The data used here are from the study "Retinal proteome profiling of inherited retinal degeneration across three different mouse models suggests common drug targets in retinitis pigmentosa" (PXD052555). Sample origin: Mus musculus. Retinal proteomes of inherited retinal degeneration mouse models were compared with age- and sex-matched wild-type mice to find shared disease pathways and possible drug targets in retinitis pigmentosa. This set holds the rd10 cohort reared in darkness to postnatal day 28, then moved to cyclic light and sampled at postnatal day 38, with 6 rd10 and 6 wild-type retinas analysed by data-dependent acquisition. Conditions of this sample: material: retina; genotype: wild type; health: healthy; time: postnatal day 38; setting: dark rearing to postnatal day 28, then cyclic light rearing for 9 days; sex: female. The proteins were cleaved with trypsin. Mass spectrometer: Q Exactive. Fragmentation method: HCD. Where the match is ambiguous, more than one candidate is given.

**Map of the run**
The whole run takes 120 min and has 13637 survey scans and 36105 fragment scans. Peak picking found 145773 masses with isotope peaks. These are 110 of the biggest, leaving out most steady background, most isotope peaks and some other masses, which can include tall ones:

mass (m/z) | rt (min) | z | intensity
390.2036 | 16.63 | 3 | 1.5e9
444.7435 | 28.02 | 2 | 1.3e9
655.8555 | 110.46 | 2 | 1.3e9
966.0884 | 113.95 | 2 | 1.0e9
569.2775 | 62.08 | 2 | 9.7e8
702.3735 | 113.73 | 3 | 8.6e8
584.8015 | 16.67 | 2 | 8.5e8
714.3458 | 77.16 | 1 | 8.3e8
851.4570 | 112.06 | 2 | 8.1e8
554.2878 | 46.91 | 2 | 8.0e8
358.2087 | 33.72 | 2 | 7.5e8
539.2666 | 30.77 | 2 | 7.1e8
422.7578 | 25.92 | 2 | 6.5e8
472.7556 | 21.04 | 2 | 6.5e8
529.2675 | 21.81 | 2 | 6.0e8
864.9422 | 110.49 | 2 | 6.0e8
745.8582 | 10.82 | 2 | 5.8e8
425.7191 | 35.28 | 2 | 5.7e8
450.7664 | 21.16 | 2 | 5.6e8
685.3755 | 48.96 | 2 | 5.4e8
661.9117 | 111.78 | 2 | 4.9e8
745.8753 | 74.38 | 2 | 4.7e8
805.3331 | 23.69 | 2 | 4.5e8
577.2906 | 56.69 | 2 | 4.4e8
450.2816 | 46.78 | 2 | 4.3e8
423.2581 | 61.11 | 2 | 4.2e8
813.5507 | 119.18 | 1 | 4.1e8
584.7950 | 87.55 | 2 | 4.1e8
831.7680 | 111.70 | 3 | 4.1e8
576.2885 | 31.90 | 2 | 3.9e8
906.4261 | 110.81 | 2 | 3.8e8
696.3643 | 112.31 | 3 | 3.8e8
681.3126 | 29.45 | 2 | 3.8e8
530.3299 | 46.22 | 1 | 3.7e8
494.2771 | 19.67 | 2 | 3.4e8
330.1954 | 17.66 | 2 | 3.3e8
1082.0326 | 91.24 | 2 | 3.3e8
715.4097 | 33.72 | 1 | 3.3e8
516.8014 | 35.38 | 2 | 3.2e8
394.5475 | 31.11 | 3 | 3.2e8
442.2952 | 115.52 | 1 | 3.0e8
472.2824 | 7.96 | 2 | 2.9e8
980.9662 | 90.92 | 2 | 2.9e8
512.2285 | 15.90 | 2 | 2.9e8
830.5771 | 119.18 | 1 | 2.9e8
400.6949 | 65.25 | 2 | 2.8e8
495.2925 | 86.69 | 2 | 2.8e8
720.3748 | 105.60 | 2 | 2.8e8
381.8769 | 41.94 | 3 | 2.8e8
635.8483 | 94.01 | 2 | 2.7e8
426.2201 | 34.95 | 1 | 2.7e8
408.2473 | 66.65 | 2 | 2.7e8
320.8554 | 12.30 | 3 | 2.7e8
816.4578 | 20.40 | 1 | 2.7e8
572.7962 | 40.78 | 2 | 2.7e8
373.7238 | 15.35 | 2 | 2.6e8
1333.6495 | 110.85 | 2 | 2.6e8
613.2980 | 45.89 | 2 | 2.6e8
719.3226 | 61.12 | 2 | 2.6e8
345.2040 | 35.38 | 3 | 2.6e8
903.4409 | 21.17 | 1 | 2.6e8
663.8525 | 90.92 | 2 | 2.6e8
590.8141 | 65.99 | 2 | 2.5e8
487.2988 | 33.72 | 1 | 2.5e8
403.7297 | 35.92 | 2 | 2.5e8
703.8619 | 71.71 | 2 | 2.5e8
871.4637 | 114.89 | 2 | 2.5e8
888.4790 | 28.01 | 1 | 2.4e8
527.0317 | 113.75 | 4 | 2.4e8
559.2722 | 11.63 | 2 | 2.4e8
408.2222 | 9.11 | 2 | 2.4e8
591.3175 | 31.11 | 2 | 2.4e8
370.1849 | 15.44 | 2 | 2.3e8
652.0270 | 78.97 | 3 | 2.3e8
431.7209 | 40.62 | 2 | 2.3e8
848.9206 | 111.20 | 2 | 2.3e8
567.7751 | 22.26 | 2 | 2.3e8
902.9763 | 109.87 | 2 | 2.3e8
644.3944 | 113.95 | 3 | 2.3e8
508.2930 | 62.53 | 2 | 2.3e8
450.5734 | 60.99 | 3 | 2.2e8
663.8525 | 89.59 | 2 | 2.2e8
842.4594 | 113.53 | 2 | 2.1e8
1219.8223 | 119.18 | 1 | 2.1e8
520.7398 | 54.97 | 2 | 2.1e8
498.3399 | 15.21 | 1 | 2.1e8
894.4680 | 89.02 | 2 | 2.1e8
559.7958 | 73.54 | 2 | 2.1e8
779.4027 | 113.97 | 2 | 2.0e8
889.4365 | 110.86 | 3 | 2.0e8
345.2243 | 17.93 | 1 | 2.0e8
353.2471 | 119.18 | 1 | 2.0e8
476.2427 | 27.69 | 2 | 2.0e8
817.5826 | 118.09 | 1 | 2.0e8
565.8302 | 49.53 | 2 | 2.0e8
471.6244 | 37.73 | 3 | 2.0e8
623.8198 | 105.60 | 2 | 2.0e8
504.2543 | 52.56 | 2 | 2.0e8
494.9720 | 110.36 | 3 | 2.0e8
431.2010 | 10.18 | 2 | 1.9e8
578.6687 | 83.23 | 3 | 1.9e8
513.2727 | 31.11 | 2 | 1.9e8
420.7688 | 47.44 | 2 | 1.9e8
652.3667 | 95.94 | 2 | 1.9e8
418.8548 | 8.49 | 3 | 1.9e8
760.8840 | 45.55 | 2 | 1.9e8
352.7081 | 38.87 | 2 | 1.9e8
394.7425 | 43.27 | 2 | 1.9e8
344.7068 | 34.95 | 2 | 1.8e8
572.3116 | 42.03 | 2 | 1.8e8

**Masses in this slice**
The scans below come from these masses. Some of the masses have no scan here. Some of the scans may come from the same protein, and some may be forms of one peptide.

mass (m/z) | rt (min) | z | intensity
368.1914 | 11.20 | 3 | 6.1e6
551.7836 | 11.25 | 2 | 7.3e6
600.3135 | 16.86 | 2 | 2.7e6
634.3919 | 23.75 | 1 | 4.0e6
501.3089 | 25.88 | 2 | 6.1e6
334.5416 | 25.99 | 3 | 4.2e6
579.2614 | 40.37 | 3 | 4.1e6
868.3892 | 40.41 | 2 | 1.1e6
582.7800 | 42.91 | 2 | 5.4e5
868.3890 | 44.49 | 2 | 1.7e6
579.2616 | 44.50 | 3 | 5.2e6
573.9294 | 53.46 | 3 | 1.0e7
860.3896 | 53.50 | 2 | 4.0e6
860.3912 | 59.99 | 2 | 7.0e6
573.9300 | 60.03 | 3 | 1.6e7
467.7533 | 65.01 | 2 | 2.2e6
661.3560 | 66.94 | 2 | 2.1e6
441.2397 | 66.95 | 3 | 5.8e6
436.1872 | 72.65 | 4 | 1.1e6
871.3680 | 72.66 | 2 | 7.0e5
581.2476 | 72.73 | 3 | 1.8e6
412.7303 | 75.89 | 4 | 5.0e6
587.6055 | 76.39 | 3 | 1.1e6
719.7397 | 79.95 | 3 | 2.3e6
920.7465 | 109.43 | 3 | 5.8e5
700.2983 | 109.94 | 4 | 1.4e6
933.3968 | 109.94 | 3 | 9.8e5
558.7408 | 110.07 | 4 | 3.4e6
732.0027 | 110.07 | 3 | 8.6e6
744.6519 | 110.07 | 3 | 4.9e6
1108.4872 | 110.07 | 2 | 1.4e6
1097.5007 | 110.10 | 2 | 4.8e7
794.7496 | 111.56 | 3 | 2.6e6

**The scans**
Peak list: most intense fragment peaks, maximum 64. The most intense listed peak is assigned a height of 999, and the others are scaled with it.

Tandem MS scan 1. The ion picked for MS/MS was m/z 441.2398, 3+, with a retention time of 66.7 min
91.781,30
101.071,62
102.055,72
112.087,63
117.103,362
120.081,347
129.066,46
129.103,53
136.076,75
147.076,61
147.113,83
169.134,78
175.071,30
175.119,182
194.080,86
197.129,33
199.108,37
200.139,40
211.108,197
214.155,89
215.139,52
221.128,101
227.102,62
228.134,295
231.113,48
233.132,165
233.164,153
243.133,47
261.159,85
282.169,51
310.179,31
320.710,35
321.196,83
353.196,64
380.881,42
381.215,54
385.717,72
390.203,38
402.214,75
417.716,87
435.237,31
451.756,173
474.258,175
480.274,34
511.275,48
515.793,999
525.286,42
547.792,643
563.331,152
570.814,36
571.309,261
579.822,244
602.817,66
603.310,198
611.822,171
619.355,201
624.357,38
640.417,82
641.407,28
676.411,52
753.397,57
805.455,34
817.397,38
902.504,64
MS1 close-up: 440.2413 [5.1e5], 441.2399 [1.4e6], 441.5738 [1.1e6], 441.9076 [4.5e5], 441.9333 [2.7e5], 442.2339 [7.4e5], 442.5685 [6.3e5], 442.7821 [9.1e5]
Interpretation: VQFLELNM[+15.9949]RR
Confidence in the match: very high, 99%
Could also be: none in contention
Protein: Guanine nucleotide-binding protein G(t) subunit alpha-1 (Gnat1, P20612)
Annotated peaks:
101.071,Q immonium
102.055,E immonium
112.087,R-NH3 immonium
120.081,F immonium
175.119,y1
200.139,a2
211.108,b2-NH3
228.134,b2
321.196,y5-CH4SO(2+)
353.196,y5(2+)
385.717,y6-CH4SO(2+)
390.203,FLE internal
417.716,y6(2+)
435.237,precursor-H2O(3+)
474.258,y7(2+)
515.793,y8-CH4SO(2+)
547.792,y8(2+)
579.822,y9-CH4SO(2+)
602.817,y9-H2O(2+)
603.310,y9-NH3(2+)
611.822,y9(2+)
817.397,y6-NH3

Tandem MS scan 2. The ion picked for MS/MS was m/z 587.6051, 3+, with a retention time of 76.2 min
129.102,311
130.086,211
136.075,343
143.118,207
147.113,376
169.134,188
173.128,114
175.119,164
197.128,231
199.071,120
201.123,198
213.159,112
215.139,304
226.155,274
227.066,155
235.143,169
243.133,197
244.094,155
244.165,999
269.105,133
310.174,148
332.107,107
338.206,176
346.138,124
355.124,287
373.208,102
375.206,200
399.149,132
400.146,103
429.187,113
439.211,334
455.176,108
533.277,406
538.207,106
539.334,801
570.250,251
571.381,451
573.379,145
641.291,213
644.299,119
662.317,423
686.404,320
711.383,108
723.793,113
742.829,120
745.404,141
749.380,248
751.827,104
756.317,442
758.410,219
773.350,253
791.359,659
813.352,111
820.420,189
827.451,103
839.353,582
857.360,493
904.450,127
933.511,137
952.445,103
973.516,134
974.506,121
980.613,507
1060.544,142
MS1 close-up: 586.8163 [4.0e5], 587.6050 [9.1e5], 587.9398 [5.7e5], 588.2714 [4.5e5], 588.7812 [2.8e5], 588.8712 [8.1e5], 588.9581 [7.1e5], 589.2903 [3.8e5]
Interpretation: [+57.0215]-LMHMADTIEEGTMPK
Confidence in the match: low, 45%
Could also be: LMH[+57.0215]MADTIEEGTMPK - very low, 25%
Too few site-determining ions to place the modification firmly.
Protein: Guanine nucleotide-binding protein G(t) subunit alpha-1 (Gnat1, P20612), if the peptide is right
Annotated peaks, taking the likeliest candidate:
129.102,y1-H2O
130.086,y1-NH3
143.118,a1
147.113,y1
197.128,TI-H2O internal
215.139,TI internal
226.155,y2-H2O
243.133,IE internal
244.165,y2
269.105,MH internal
375.206,y3
400.146,MHM internal
429.187,b7(2+)
439.211,b3
533.277,y5
570.250,b4
641.291,b5
644.299,y6-H2O
662.317,y6
756.317,b6
773.350,y7-H2O
791.359,y7
839.353,b7-H2O
857.360,b7
904.450,y8
952.445,b8-H2O

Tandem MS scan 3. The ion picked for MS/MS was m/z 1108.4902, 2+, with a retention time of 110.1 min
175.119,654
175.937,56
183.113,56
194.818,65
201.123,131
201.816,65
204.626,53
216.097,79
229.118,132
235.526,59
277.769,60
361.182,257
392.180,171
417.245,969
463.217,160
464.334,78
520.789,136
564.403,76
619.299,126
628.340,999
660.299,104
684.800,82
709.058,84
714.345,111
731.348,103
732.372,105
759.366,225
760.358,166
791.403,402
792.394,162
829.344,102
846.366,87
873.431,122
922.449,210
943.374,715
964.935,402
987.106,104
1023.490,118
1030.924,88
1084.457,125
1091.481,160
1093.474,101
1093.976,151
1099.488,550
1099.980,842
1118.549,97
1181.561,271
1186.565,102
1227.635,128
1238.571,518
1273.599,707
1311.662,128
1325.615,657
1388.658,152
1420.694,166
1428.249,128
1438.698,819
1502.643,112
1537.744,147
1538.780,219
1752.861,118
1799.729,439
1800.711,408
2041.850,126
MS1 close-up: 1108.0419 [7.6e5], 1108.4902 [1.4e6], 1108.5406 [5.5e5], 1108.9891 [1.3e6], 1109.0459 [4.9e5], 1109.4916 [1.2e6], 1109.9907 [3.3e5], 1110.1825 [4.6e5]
Interpretation: unidentified

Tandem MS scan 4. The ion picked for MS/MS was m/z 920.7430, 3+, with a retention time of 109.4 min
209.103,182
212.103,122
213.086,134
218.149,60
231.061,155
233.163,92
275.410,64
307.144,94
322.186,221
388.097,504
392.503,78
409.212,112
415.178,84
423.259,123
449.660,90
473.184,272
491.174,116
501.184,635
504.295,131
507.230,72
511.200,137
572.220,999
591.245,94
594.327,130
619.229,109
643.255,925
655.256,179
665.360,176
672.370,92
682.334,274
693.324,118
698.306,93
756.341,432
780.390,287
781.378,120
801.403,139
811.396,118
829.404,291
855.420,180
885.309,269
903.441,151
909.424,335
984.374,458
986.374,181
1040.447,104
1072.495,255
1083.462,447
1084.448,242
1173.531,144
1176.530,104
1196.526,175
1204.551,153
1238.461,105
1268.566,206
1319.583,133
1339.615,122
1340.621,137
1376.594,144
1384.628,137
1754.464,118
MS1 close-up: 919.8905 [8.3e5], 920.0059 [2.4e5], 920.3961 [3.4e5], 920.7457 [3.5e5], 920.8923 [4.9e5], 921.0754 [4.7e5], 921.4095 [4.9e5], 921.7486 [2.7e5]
Interpretation: AHLSIC[+57.0215]FPDYDGPNTYEDAGNYIK
Confidence in the match: very high, 99%
Could also be: none in contention
Protein: Guanine nucleotide-binding protein G(t) subunit alpha-1 (Gnat1, P20612)
Annotated peaks:
209.103,b2
322.186,b3
409.212,b4
423.259,y3
491.174,PDYD internal
504.295,b5-H2O
594.327,y5
665.360,y6
682.334,b6
780.390,y7
801.403,a7
811.396,b7-H2O
829.404,b7
909.424,y8
1072.495,y9
1173.531,y10
1176.530,y20(2+)
1204.551,b10
1319.583,b11
1376.594,b12
1384.628,y12

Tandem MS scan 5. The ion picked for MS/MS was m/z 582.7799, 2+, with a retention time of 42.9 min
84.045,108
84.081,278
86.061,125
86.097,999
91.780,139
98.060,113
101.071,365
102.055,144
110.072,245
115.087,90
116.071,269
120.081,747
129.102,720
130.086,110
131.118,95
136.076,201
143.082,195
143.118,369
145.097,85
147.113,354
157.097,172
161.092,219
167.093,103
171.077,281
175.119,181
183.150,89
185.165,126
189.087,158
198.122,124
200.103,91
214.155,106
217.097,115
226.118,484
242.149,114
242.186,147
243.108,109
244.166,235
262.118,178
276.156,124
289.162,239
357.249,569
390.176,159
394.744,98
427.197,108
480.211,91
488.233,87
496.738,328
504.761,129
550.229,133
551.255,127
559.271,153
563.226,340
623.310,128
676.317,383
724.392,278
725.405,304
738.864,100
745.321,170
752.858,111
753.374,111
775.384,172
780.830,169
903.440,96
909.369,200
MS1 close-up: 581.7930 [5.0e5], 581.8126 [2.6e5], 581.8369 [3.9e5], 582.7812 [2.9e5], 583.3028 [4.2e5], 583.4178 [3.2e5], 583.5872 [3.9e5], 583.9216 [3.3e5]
Interpretation: FNQVLGDDEK
Confidence in the match: very high, 99%
Could also be: none in contention
Protein: Sister chromatid cohesion protein PDS5 homolog A (Pds5a, Q6A026)
Annotated peaks:
84.045,E-H2O immonium
84.081,K-NH3 immonium
86.097,L/I immonium
101.071,Q immonium
102.055,E immonium
120.081,F immonium
129.102,y1-H2O
130.086,y1-NH3
147.113,y1
262.118,b2
276.156,y2
390.176,b3
563.226,y5
676.317,y6
775.384,y7
903.440,y8

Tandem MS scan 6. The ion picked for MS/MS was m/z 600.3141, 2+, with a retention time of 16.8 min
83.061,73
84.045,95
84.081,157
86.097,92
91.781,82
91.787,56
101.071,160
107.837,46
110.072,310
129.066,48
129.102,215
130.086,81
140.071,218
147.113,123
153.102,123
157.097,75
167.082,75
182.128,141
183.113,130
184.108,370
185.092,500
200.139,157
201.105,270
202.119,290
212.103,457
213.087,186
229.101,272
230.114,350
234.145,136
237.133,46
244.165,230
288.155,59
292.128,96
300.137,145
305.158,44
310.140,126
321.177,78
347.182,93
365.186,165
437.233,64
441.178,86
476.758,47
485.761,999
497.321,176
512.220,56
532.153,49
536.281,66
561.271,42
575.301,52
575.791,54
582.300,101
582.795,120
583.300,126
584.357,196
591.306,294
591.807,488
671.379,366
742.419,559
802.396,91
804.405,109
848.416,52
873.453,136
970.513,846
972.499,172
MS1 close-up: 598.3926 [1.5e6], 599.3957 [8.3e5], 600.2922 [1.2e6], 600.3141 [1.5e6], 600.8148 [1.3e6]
Interpretation: QTPMASSPRPK
Confidence in the match: very high, 99%
Could also be: none in contention
Protein: Heterochromatin protein 1-binding protein 3 (Hp1bp3, Q3TEA8)
Annotated peaks:
84.045,Q-NH3 immonium
84.081,K-NH3 immonium
101.071,a1
129.102,y1-H2O
130.086,y1-NH3
147.113,y1
157.097,SP-CO internal
167.082,SP-H2O internal
185.092,SP internal
201.105,PM-CO internal
202.119,a2
212.103,b2-H2O
213.087,b2-NH3
229.101,PM internal
230.114,b2
244.165,y2
300.137,PMA internal
310.140,b3-NH3
437.233,y8(2+)
441.178,b4-NH3
476.758,y9-H2O(2+)
485.761,y9(2+)
497.321,y4
512.220,b5-NH3
536.281,y10(2+)
584.357,y5
591.306,precursor-H2O(2+)
591.807,precursor-NH3(2+)
671.379,y6
742.419,y7
873.453,y8
970.513,y9

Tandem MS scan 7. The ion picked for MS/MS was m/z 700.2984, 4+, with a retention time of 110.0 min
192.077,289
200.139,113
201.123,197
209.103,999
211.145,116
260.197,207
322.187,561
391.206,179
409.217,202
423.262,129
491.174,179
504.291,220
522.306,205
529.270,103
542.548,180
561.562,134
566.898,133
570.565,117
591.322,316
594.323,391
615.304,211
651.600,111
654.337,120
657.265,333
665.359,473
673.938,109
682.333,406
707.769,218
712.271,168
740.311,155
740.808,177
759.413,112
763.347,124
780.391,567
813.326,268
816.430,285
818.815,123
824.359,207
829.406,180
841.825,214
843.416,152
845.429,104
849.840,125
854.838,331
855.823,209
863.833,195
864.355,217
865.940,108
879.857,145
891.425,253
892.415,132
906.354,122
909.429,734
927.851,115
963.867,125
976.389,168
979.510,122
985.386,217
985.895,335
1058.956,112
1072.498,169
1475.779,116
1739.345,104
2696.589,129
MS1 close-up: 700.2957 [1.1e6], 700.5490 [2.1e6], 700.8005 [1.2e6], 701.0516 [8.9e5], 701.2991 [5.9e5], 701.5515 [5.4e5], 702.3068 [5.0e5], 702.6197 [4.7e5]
Against scan 4, this peptide measures about 37.96 Da heavier. Recurring here: that scan's b6, b7, y3, y5, y6, y7, y8 and y9.
Interpretation: AHLSIC[+57.0215]FPDYDGPNTYEDAGNYIK with a calcium ion in place of two protons (+37.947 Da); the site is not settled
Confidence in the match: high, 90%
Could also be: none in contention
Protein: Guanine nucleotide-binding protein G(t) subunit alpha-1 (Gnat1, P20612)
Annotated peaks:
201.123,LS internal
209.103,b2
260.197,y2
322.187,b3
391.206,b4-H2O
409.217,b4
423.262,y3
504.291,b5-H2O
522.306,b5
594.323,y5
654.337,a6
665.359,y6
682.333,b6
707.769,b12(2+)
780.391,y7
813.326,b14(2+)
829.406,b7
854.838,b15-H2O(2+)
863.833,b15(2+)
891.425,y8-H2O
892.415,y8-NH3
909.429,y8
927.851,y16-H2O(2+)
976.389,y17-H2O(2+)
985.386,y17(2+)
985.895,y17(2+) isotope
1072.498,y9

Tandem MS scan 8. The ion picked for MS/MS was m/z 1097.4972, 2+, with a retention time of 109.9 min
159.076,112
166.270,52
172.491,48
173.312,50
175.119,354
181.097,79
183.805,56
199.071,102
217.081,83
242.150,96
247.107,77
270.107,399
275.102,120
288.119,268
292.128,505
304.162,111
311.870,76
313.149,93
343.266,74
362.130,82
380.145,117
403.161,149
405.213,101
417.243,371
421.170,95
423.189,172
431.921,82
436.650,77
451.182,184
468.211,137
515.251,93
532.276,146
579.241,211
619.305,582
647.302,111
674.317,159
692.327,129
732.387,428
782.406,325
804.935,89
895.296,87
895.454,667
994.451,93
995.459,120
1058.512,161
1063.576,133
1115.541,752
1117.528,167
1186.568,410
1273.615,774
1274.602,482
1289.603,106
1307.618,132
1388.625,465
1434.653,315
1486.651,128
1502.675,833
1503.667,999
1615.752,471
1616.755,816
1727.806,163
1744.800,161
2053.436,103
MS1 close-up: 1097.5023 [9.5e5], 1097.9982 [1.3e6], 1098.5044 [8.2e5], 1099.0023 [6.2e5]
Interpretation: ASEYQLNDSAGYYLSDLER
Confidence in the match: very high, 99%
Could also be: none in contention
Protein: Guanine nucleotide-binding protein G(t) subunit alpha-1 (Gnat1, P20612)
Annotated peaks:
159.076,b2
175.119,y1
199.071,SE-H2O internal
217.081,SE internal
242.150,QL internal
270.107,b3-H2O
288.119,b3
292.128,YQ internal
304.162,y2
380.145,SEY internal
403.161,EYQ-H2O internal
405.213,YQL internal
417.243,y3
421.170,EYQ internal
423.189,a4
451.182,b4
515.251,y4-NH3
532.276,y4
579.241,b5
619.305,y5
674.317,b6-H2O
692.327,b6
732.387,y6
895.454,y7
1058.512,y8
1115.541,y9
1186.568,y10
1273.615,y11
1388.625,y12
1502.675,y13
1503.667,y13 isotope
1615.752,y14
1616.755,y14 isotope

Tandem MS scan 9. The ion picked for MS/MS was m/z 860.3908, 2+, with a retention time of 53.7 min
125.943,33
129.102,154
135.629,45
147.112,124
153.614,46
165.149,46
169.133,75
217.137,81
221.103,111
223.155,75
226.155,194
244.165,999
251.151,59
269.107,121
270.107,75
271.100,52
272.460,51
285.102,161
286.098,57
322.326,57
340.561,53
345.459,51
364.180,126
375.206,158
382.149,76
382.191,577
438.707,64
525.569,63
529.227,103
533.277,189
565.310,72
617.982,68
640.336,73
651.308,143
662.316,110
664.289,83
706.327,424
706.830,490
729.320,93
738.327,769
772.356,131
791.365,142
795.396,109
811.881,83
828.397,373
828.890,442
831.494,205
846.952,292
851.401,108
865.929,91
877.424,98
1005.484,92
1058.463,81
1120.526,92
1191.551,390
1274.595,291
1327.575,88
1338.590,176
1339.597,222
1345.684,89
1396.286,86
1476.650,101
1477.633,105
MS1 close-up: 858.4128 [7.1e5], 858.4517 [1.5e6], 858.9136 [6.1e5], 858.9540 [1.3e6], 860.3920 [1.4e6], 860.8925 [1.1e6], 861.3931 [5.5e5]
Interpretation: LMHM[+15.9949]ADTIEEGTMPK
Confidence in the match: very high, 99%
Could also be: none in contention
Protein: Guanine nucleotide-binding protein G(t) subunit alpha-1 (Gnat1, P20612)
Annotated peaks:
129.102,y1-H2O
147.112,y1
217.137,a2
226.155,y2-H2O
244.165,y2
269.107,MH internal
285.102,HM[+15.9949] internal
364.180,b3-H2O
375.206,y3
382.191,b3
529.227,b4
533.277,y5
662.316,y6
664.289,b12-H2O(2+)
706.327,y13-CH4SO(2+)
706.830,y13-CH4SO(2+) isotope
729.320,y13-H2O(2+)
738.327,y13(2+)
791.365,y7
828.397,precursor-CH4SO(2+)
1005.484,y9
1058.463,b9
1120.526,y10
1191.551,y11
1274.595,y12-CH4SO
1327.575,b12-H2O
1338.590,y12
1339.597,y12 isotope

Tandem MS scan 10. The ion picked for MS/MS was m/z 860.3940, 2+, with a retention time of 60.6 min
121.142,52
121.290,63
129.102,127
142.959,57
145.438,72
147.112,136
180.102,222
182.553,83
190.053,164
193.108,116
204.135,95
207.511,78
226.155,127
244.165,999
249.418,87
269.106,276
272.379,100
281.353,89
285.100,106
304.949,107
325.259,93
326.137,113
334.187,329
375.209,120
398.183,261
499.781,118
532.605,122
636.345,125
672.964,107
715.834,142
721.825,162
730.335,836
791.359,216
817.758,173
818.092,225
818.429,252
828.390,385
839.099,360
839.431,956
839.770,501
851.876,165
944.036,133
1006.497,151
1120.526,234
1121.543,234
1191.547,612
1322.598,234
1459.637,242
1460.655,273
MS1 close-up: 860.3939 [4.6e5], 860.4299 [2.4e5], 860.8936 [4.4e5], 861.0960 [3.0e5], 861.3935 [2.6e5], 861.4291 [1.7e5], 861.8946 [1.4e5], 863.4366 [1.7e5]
The same precursor as scan 9, but 7 min later. A modification may sit on another residue here, which would move the fragments between the two sites. Shared peaks include that scan's y1, y2, y3, y7, y10 and y11.
Interpretation: LM[+15.9949]HMADTIEEGTMPK
Confidence in the match: very high, 99%
Could also be: none in contention
Protein: Guanine nucleotide-binding protein G(t) subunit alpha-1 (Gnat1, P20612)
Annotated peaks:
129.102,y1-H2O
147.112,y1
226.155,y2-H2O
244.165,y2
334.187,b3-CH4SO
375.209,y3
398.183,b3
721.825,y13-NH3(2+)
730.335,y13(2+)
791.359,y7
828.390,precursor-CH4SO(2+)
851.876,precursor-NH3(2+)
1120.526,y10
1191.547,y11
1322.598,y12
1459.637,y13

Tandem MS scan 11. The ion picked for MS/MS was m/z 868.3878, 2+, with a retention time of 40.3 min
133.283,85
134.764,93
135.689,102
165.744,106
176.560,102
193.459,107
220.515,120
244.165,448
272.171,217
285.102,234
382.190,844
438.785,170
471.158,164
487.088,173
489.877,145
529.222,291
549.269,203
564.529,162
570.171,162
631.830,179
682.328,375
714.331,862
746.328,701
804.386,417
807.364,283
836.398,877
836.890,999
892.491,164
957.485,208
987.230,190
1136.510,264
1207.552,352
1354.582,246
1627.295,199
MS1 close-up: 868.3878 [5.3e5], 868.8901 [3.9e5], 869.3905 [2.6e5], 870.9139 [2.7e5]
Relative to scan 10, this peptide measures about 15.99 Da heavier. The peaks in common include scan 10's y2. Shifted by that mass: that scan's y10 to 1136.510, y11 to 1207.552.
Interpretation: LMHM[+15.9949]ADTIEEGTM[+15.9949]PK
Confidence in the match: very high, 99%
Could also be: none in contention
Protein: Guanine nucleotide-binding protein G(t) subunit alpha-1 (Gnat1, P20612)
Annotated peaks:
244.165,y2
382.190,b3
529.222,b4
549.269,y5
714.331,y13-CH4SO(2+)
746.328,y13(2+)
957.485,y9-CH4SO
1136.510,y10
1207.552,y11
1354.582,y12

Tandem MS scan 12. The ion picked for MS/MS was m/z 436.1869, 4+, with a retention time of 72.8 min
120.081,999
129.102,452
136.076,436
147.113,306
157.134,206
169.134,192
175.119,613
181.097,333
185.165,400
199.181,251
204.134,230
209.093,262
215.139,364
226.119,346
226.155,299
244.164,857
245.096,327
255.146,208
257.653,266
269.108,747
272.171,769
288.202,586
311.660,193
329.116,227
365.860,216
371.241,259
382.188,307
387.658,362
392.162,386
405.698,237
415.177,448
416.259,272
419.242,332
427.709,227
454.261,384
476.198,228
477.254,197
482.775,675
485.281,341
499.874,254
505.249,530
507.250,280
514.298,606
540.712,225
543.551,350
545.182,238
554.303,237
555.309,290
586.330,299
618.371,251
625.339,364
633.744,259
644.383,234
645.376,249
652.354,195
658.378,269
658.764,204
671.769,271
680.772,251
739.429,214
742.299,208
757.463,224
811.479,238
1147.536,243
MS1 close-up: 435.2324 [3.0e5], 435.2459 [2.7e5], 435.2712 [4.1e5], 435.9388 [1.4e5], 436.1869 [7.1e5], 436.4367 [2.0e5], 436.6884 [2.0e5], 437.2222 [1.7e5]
Relative to scan 9, this peptide measures about 21.95 Da heavier. Shared peaks include that scan's b3, y1 and y2.
Interpretation: LMHMADTIEEGTMPK + a calcium ion in place of two protons (+37.947 Da) (site open)
Confidence in the match: high, 90%
Could also be: none in contention
Protein: Guanine nucleotide-binding protein G(t) subunit alpha-1 (Gnat1, P20612)
Annotated peaks:
129.102,y1-H2O
147.113,y1
226.155,y2-H2O
244.164,y2
382.188,b3
476.198,b8(2+)
499.874,y13(3+)
540.712,b9(2+)
543.551,y14(3+)
633.744,b11(2+)
671.769,y12-H2O(2+)
680.772,y12(2+)

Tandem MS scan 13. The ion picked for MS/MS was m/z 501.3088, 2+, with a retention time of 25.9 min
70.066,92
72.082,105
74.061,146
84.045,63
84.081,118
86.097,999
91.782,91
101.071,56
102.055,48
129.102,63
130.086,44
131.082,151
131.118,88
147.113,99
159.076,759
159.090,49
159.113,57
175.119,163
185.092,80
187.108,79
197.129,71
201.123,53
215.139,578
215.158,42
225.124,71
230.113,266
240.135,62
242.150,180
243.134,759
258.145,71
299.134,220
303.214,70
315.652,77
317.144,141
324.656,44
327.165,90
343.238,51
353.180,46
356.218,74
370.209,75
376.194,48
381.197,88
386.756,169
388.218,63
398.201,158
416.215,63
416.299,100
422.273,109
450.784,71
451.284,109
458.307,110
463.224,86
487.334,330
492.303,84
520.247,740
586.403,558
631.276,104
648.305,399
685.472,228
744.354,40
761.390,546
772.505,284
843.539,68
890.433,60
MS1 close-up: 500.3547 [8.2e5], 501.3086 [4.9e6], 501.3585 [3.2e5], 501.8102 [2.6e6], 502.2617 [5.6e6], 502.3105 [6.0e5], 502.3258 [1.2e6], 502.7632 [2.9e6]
Interpretation: TGASVVAIRK
Confidence in the match: very high, 99%
Could also be: none in contention
Protein: Heterochromatin protein 1-binding protein 3 (Hp1bp3, Q3TEA8)
Annotated peaks:
72.082,V immonium
74.061,a1
84.081,K-NH3 immonium
86.097,L/I immonium
129.102,y1-H2O
130.086,y1-NH3
131.082,a2
147.113,y1
159.076,b2
159.113,SV-CO internal
187.108,SV internal
230.113,b3
240.135,ASV-H2O internal
258.145,ASV internal
299.134,b4-H2O
303.214,y2
317.144,b4
343.238,y6(2+)
386.756,y7(2+)
388.218,a5
398.201,b5-H2O
416.215,b5
416.299,y3
422.273,y8(2+)
450.784,y9(2+)
487.334,y4
492.303,precursor-H2O(2+)
586.403,y5
685.472,y6
772.505,y7
843.539,y8
Likely interfering peptide: LELQGSNSR, charge 2, m/z 502.26; its peaks: y1 175.119, b2 243.134, b3 356.218, y3 376.194, y4 463.224, y5 520.247, y6 648.305, y7 761.390, y8 890.433

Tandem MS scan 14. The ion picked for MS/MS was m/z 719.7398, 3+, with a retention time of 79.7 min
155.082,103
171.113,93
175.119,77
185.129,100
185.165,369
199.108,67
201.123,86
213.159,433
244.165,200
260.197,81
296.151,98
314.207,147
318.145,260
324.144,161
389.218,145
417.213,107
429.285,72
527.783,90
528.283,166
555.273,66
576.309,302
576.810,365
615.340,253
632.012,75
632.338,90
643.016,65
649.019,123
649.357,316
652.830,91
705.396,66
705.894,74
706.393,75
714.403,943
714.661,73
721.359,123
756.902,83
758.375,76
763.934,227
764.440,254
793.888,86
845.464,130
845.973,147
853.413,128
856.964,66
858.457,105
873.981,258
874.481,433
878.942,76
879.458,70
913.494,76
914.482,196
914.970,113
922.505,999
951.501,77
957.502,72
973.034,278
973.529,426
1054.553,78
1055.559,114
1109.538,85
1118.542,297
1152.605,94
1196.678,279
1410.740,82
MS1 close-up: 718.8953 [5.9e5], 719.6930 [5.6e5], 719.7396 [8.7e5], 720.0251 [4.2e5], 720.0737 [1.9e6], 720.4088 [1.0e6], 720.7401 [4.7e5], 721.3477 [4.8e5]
Interpretation: LVTPGYVPTEQDVLRSRVK
Confidence in the match: high, 90%
Could also be: none in contention
Protein: Guanine nucleotide-binding protein G(t) subunit alpha-1 (Gnat1, P20612)
Annotated peaks:
185.165,a2
213.159,b2
314.207,b3
318.145,PGY internal
417.213,PGYV internal
429.285,y7(2+)
615.340,y10(2+)
649.019,y17(3+)
705.396,y12-H2O(2+)
705.894,y12-NH3(2+)
706.393,y12-NH3(2+) isotope
714.403,y12(2+)
763.934,y13(2+)
764.440,y13(2+) isotope
845.464,y14(2+)
845.973,y14(2+) isotope
873.981,y15(2+)
874.481,y15(2+) isotope
913.494,y16-H2O(2+)
922.505,y16(2+)
973.034,y17(2+)
973.529,y17(2+) isotope

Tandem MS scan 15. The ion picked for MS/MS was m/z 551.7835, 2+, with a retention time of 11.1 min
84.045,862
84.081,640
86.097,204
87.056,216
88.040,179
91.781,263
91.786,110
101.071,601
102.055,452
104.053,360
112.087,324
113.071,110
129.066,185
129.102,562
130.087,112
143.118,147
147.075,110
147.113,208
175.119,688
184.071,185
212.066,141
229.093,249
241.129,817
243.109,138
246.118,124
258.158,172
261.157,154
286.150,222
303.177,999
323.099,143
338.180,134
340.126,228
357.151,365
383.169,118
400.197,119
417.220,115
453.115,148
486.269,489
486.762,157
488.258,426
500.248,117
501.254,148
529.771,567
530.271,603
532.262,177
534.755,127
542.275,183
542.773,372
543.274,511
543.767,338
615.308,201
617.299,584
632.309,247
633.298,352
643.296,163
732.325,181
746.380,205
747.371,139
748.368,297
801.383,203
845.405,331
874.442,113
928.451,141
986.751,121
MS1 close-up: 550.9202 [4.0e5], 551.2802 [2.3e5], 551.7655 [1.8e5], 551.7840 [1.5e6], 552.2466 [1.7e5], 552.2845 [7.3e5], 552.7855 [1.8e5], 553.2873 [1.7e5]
Interpretation: TRIDEANQR
Confidence in the match: very high, 99%
Could also be: none in contention
Protein: Synaptosomal-associated protein 25 (Snap25, P60879)
Annotated peaks:
84.045,E-H2O immonium
86.097,L/I immonium
87.056,N immonium
88.040,D immonium
101.071,Q immonium
102.055,E immonium
112.087,R-NH3 immonium
175.119,y1
241.129,b2-NH3
258.158,b2
286.150,y2-NH3
303.177,y2
400.197,y3-NH3
417.220,y3
486.269,b4
488.258,y4
501.254,y8(2+)
542.773,precursor-H2O(2+)
543.274,precursor-NH3(2+)
615.308,b5
617.299,y5
732.325,y6
845.405,y7
928.451,b8

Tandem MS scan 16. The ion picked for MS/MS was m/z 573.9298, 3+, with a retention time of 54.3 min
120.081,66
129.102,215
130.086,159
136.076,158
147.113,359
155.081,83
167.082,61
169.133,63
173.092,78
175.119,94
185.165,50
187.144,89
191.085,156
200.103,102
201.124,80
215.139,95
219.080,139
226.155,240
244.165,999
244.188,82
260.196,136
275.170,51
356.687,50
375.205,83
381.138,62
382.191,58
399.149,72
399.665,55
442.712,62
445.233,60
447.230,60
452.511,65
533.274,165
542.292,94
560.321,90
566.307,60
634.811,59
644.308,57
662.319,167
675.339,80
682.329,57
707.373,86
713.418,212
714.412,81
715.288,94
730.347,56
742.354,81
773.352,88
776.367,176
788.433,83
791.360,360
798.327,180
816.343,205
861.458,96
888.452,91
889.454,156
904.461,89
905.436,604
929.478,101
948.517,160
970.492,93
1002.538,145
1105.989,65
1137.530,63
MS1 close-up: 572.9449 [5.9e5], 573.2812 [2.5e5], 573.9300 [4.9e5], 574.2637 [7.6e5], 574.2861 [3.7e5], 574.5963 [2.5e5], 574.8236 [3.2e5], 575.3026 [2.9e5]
The same neutral mass as scan 9, in a different charge state. Recurring here: that scan's b3, y1, y2, y3, y5, y6 and y7.
Interpretation: LMHM[+15.9949]ADTIEEGTMPK
Confidence in the match: high, 90%
Could also be: LM[+15.9949]HMADTIEEGTMPK - very low, 5%
Too few site-determining ions to place the modification firmly.
Protein: Guanine nucleotide-binding protein G(t) subunit alpha-1 (Gnat1, P20612)
Annotated peaks, taking the likeliest candidate:
129.102,y1-H2O
130.086,y1-NH3
147.113,y1
226.155,y2-H2O
244.165,y2
375.205,y3
382.191,b3
399.665,b7-H2O(2+)
533.274,y5
644.308,y6-H2O
662.319,y6
715.288,b6
773.352,y7-H2O
791.360,y7
798.327,b7-H2O
816.343,b7

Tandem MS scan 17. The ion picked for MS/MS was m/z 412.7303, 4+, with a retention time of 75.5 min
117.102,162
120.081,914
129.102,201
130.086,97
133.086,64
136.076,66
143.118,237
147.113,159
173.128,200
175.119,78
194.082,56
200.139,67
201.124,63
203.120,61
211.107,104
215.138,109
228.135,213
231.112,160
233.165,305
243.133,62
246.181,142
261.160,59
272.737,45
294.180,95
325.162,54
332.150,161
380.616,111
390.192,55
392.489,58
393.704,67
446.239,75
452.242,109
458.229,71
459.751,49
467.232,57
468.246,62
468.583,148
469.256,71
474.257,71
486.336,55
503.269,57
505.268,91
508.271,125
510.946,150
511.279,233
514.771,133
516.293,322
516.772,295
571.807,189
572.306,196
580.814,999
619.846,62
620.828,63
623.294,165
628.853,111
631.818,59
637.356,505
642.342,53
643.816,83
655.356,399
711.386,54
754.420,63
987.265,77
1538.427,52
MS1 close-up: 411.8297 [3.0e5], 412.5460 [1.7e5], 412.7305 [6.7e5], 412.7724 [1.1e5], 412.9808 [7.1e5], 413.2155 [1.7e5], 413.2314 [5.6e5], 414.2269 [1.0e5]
Relative to scan 1, the neutral mass is about 326.19 Da heavier. Shared peaks include that scan's b2. Moved by the same mass, divided by the ion's charge: that scan's y5(2+) to 516.293 (y8(2+) here), y6(2+) to 580.814 (y9(2+) here), y7(2+) to 637.356 (y10(2+) here).
Interpretation: VQFLELNMRRDVK
Confidence in the match: very high, 99%
Could also be: none in contention
Protein: Guanine nucleotide-binding protein G(t) subunit alpha-1 (Gnat1, P20612)
Annotated peaks:
120.081,F immonium
129.102,y1-H2O
130.086,y1-NH3
147.113,y1
200.139,a2
211.107,b2-NH3
215.138,LE-CO internal
228.135,b2
233.165,FL-CO internal
243.133,LE internal
246.181,y2
261.160,FL internal
459.751,y7(2+)
468.246,b11(3+)
516.293,y8(2+)
571.807,y9-H2O(2+)
572.306,y9-NH3(2+)
580.814,y9(2+)
637.356,y10(2+)

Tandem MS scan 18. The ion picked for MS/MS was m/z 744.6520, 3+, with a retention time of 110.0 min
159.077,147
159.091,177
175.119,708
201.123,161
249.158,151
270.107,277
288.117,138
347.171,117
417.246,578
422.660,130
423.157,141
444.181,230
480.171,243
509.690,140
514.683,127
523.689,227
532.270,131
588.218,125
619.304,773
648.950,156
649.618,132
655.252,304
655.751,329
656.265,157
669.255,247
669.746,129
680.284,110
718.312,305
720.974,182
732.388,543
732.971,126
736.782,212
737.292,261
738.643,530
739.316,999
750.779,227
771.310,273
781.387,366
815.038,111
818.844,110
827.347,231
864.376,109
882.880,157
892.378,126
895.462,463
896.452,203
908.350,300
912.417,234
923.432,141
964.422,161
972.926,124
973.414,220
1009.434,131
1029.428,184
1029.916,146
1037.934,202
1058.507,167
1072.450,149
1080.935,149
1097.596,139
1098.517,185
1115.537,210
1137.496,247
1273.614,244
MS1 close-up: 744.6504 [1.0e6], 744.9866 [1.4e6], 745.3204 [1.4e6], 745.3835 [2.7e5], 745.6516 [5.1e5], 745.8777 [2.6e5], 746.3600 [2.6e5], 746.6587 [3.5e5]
Relative to scan 8, this peptide measures about 37.95 Da heavier. The peaks in common include that scan's y3, y4, y5, y6, y7, y8, y9 and y11.
Interpretation: ASEYQLNDSAGYYLSDLER + a calcium ion in place of two protons (+37.947 Da) (site open)
Confidence in the match: high, 90%
Could also be: none in contention
Protein: Guanine nucleotide-binding protein G(t) subunit alpha-1 (Gnat1, P20612)
Annotated peaks:
159.077,b2
175.119,y1
201.123,LS internal
270.107,b3-H2O
288.117,b3
417.246,y3
532.270,y4
619.304,y5
648.950,y16(3+)
720.974,y18(3+)
732.388,y6
738.643,precursor-H2O(3+)
818.844,y14-NH3(2+)
827.347,y14(2+)
882.880,y15-NH3(2+)
895.462,y7
964.422,y16-NH3(2+)
972.926,y16(2+)
1058.507,y8
1072.450,y18-NH3(2+)
1080.935,y18(2+)
1098.517,y9-NH3
1115.537,y9
1273.614,y11

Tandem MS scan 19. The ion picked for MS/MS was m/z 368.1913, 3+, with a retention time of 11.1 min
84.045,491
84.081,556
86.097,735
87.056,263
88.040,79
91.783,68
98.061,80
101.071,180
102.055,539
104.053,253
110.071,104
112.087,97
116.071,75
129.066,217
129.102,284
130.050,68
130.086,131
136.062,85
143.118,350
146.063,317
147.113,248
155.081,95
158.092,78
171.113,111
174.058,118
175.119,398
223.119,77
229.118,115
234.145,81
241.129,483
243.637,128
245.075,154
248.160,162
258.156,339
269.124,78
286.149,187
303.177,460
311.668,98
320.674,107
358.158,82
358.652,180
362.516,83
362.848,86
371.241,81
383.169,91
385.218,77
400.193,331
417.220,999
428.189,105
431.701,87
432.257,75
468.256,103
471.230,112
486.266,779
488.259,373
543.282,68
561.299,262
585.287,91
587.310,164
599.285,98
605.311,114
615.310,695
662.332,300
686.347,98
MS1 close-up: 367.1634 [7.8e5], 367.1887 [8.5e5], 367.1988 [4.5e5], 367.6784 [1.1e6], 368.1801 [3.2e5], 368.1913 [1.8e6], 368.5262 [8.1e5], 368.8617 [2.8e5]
The same neutral mass as scan 15, in a different charge state and at about the same time. Shared peaks include that scan's b2, b4, b5, y1, y2, y3 and y4.
Interpretation: TRIDEANQR
Confidence in the match: very high, 99%
Could also be: none in contention
Protein: Synaptosomal-associated protein 25 (Snap25, P60879)
Annotated peaks:
84.045,E-H2O immonium
86.097,L/I immonium
87.056,N immonium
88.040,D immonium
101.071,Q immonium
102.055,E immonium
112.087,R-NH3 immonium
158.092,y1-NH3
175.119,y1
229.118,ID internal
241.129,b2-NH3
243.637,b4(2+)
245.075,DE internal
258.156,b2
286.149,y2-NH3
303.177,y2
358.158,y6-NH3(2+)
362.516,precursor-NH3(3+)
362.848,precursor-NH3(3+) isotope
371.241,b3
385.218,RID internal
400.193,y3-NH3
417.220,y3
468.256,b4-H2O
471.230,y4-NH3
486.266,b4
488.259,y4
599.285,y5-H2O
615.310,b5
686.347,b6

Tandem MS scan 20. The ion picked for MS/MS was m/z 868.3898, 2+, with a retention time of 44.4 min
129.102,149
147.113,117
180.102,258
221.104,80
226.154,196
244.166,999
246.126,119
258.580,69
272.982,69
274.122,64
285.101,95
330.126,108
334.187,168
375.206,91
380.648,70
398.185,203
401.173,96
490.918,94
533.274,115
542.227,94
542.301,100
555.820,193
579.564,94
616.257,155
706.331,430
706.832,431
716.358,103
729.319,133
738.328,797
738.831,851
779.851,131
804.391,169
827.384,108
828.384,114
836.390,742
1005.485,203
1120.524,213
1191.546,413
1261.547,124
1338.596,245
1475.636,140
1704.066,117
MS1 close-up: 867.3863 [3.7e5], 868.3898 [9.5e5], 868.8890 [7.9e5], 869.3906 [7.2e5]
Relative to scan 10, the neutral mass is about 15.99 Da heavier. The peaks in common include that scan's b3, y1, y2, y3, y10 and y11. Moved by the same mass, divided by the ion's charge: scan 10's y12 to 1338.596, y13 to 1475.636, y13(2+) to 738.328.
Interpretation: LM[+15.9949]HM[+15.9949]ADTIEEGTMPK
Confidence in the match: very high, 99%
Could also be: none in contention
Protein: Guanine nucleotide-binding protein G(t) subunit alpha-1 (Gnat1, P20612)
Annotated peaks:
129.102,y1-H2O
147.113,y1
226.154,y2-H2O
244.166,y2
285.101,M[+15.9949]H internal
334.187,b3-CH4SO
375.206,y3
398.185,b3
533.274,y5
616.257,b5
706.331,y13-CH4SO(2+)
706.832,y13-CH4SO(2+) isotope
729.319,y13-H2O(2+)
738.328,y13(2+)
738.831,y13(2+) isotope
836.390,precursor-CH4SO(2+)
1005.485,y9
1120.524,y10
1191.546,y11
1338.596,y12
1475.636,y13

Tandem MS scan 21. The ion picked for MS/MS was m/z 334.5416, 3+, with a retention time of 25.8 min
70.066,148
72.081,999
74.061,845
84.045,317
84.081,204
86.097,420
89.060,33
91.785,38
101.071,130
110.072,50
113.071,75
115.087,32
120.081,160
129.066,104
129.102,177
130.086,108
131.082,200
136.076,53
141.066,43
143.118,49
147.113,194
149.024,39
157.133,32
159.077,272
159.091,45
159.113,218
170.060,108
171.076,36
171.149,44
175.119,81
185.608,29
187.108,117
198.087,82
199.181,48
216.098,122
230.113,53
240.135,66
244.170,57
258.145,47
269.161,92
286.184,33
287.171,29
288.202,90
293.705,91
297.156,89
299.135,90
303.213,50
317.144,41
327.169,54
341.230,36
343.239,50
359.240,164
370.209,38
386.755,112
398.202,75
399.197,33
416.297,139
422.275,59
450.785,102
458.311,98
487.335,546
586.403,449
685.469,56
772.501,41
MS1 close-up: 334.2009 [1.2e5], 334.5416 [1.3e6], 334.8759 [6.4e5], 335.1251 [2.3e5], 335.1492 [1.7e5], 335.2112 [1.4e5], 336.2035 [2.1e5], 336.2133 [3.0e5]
The same neutral mass as scan 13, in a different charge state and at about the same time. Shared peaks include scan 13's y4, y5, y6, y6(2+), y7, y7(2+), y8(2+) and y9(2+).
Interpretation: TGASVVAIRK
Confidence in the match: very high, 99%
Could also be: none in contention
Protein: Heterochromatin protein 1-binding protein 3 (Hp1bp3, Q3TEA8)
Annotated peaks:
72.081,V immonium
74.061,y1(2+)
84.081,K-NH3 immonium
86.097,L/I immonium
101.071,GA-CO internal
129.066,GA internal
129.102,y1-H2O
130.086,y1-NH3
131.082,a2
141.066,b2-H2O
147.113,y1
159.077,b2
159.113,SV-CO internal
187.108,SV internal
198.087,GAS-H2O internal
216.098,GAS internal
230.113,b3
240.135,ASV-H2O internal
244.170,y4(2+)
258.145,ASV internal
286.184,y2-NH3
293.705,y5(2+)
299.135,b4-H2O
303.213,y2
317.144,b4
341.230,AIR internal
343.239,y6(2+)
386.755,y7(2+)
398.202,b5-H2O
416.297,y3
422.275,y8(2+)
450.785,y9(2+)
487.335,y4
586.403,y5
685.469,y6
772.501,y7

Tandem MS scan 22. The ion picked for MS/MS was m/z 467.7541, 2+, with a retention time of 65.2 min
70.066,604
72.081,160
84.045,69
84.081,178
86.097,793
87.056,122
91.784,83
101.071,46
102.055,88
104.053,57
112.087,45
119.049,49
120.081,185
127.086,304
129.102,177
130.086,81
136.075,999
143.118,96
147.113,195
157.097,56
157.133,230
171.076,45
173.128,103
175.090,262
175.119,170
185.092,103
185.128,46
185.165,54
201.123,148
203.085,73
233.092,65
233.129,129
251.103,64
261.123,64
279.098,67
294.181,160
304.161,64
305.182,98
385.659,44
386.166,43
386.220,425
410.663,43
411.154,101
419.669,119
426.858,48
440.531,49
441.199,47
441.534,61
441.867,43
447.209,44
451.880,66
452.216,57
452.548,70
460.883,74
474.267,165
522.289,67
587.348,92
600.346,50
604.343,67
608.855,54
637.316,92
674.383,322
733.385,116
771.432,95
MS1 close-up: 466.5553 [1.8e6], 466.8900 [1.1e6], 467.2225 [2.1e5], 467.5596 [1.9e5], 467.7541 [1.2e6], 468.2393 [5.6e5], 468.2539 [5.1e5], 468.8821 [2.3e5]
Interpretation: YPSLGLER
Confidence in the match: very high, 99%
Could also be: none in contention
Protein: Heterochromatin protein 1-binding protein 3 (Hp1bp3, Q3TEA8)
Annotated peaks:
70.066,P immonium
84.045,E-H2O immonium
86.097,L/I immonium
102.055,E immonium
112.087,R-NH3 immonium
136.075,Y immonium
157.097,PS-CO internal
173.128,SL-CO internal
175.119,y1
185.092,PS internal
201.123,SL internal
233.129,a2
261.123,b2
294.181,y5(2+)
304.161,y2
386.220,y7(2+)
474.267,y4
587.348,y5
674.383,y6
771.432,y7

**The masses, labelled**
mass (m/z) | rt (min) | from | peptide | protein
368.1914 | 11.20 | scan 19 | TRIDEANQR | Snap25
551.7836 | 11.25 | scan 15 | TRIDEANQR | Snap25
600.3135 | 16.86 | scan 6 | QTPMASSPRPK | Hp1bp3
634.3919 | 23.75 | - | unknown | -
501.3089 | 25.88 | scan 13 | TGASVVAIRK | Hp1bp3
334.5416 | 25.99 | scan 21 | TGASVVAIRK | Hp1bp3
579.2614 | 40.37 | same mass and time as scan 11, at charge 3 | LMHM[+15.9949]ADTIEEGTM[+15.9949]PK | Gnat1
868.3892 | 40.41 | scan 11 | LMHM[+15.9949]ADTIEEGTM[+15.9949]PK | Gnat1
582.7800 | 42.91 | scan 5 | FNQVLGDDEK | Pds5a
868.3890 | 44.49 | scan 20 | LM[+15.9949]HM[+15.9949]ADTIEEGTMPK | Gnat1
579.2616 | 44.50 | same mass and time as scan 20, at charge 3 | LM[+15.9949]HM[+15.9949]ADTIEEGTMPK | Gnat1
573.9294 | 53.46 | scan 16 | LMHM[+15.9949]ADTIEEGTMPK (site uncertain) | Gnat1
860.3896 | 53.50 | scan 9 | LMHM[+15.9949]ADTIEEGTMPK | Gnat1
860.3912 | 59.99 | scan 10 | LM[+15.9949]HMADTIEEGTMPK | Gnat1
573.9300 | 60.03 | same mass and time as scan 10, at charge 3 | LM[+15.9949]HMADTIEEGTMPK | Gnat1
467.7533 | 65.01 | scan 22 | YPSLGLER | Hp1bp3
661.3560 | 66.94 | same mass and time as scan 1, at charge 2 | VQFLELNM[+15.9949]RR | Gnat1
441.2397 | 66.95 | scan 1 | VQFLELNM[+15.9949]RR | Gnat1
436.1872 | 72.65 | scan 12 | LMHMADTIEEGTMPK, carrying a calcium ion in place of two protons (+37.947 Da) at an undetermined site | Gnat1
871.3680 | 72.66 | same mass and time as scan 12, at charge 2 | LMHMADTIEEGTMPK with a calcium ion in place of two protons (+37.947 Da); the site is not settled | Gnat1
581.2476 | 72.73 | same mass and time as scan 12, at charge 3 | LMHMADTIEEGTMPK with a calcium ion in place of two protons (+37.947 Da); the site is not settled | Gnat1
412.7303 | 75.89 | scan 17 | VQFLELNMRRDVK | Gnat1
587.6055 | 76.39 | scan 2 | [+57.0215]-LMHMADTIEEGTMPK (only a guess) | Gnat1, if the peptide is right
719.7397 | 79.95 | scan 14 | LVTPGYVPTEQDVLRSRVK | Gnat1
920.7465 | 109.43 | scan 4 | AHLSIC[+57.0215]FPDYDGPNTYEDAGNYIK | Gnat1
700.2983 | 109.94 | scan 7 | AHLSIC[+57.0215]FPDYDGPNTYEDAGNYIK + a calcium ion in place of two protons (+37.947 Da) (site open) | Gnat1
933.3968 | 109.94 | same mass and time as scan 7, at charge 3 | AHLSIC[+57.0215]FPDYDGPNTYEDAGNYIK + a calcium ion in place of two protons (+37.947 Da) (site open) | Gnat1
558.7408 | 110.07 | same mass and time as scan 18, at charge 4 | ASEYQLNDSAGYYLSDLER with a calcium ion in place of two protons (+37.947 Da); the site is not settled | Gnat1
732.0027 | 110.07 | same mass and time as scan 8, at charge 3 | ASEYQLNDSAGYYLSDLER | Gnat1
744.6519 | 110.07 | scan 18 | ASEYQLNDSAGYYLSDLER plus a calcium ion in place of two protons (+37.947 Da), site not determined | Gnat1
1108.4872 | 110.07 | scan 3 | unknown | -
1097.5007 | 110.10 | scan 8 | ASEYQLNDSAGYYLSDLER | Gnat1
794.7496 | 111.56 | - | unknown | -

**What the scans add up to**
- Scans 1, 4, 7, 8, 9, 10, 11, 12, 14, 16, 17, 18 and 20: 6 peptides of Guanine nucleotide-binding protein G(t) subunit alpha-1 (Gnat1, P20612). These scans cover residues 103-117, 139-176 and 277-313 of its 350 residues. Scan 2 may belong here too.
- Scans 6, 13, 21 and 22: 3 peptides of Heterochromatin protein 1-binding protein 3 (Hp1bp3, Q3TEA8). These scans cover residues 152-162, 178-187 and 193-200 of its 554 residues.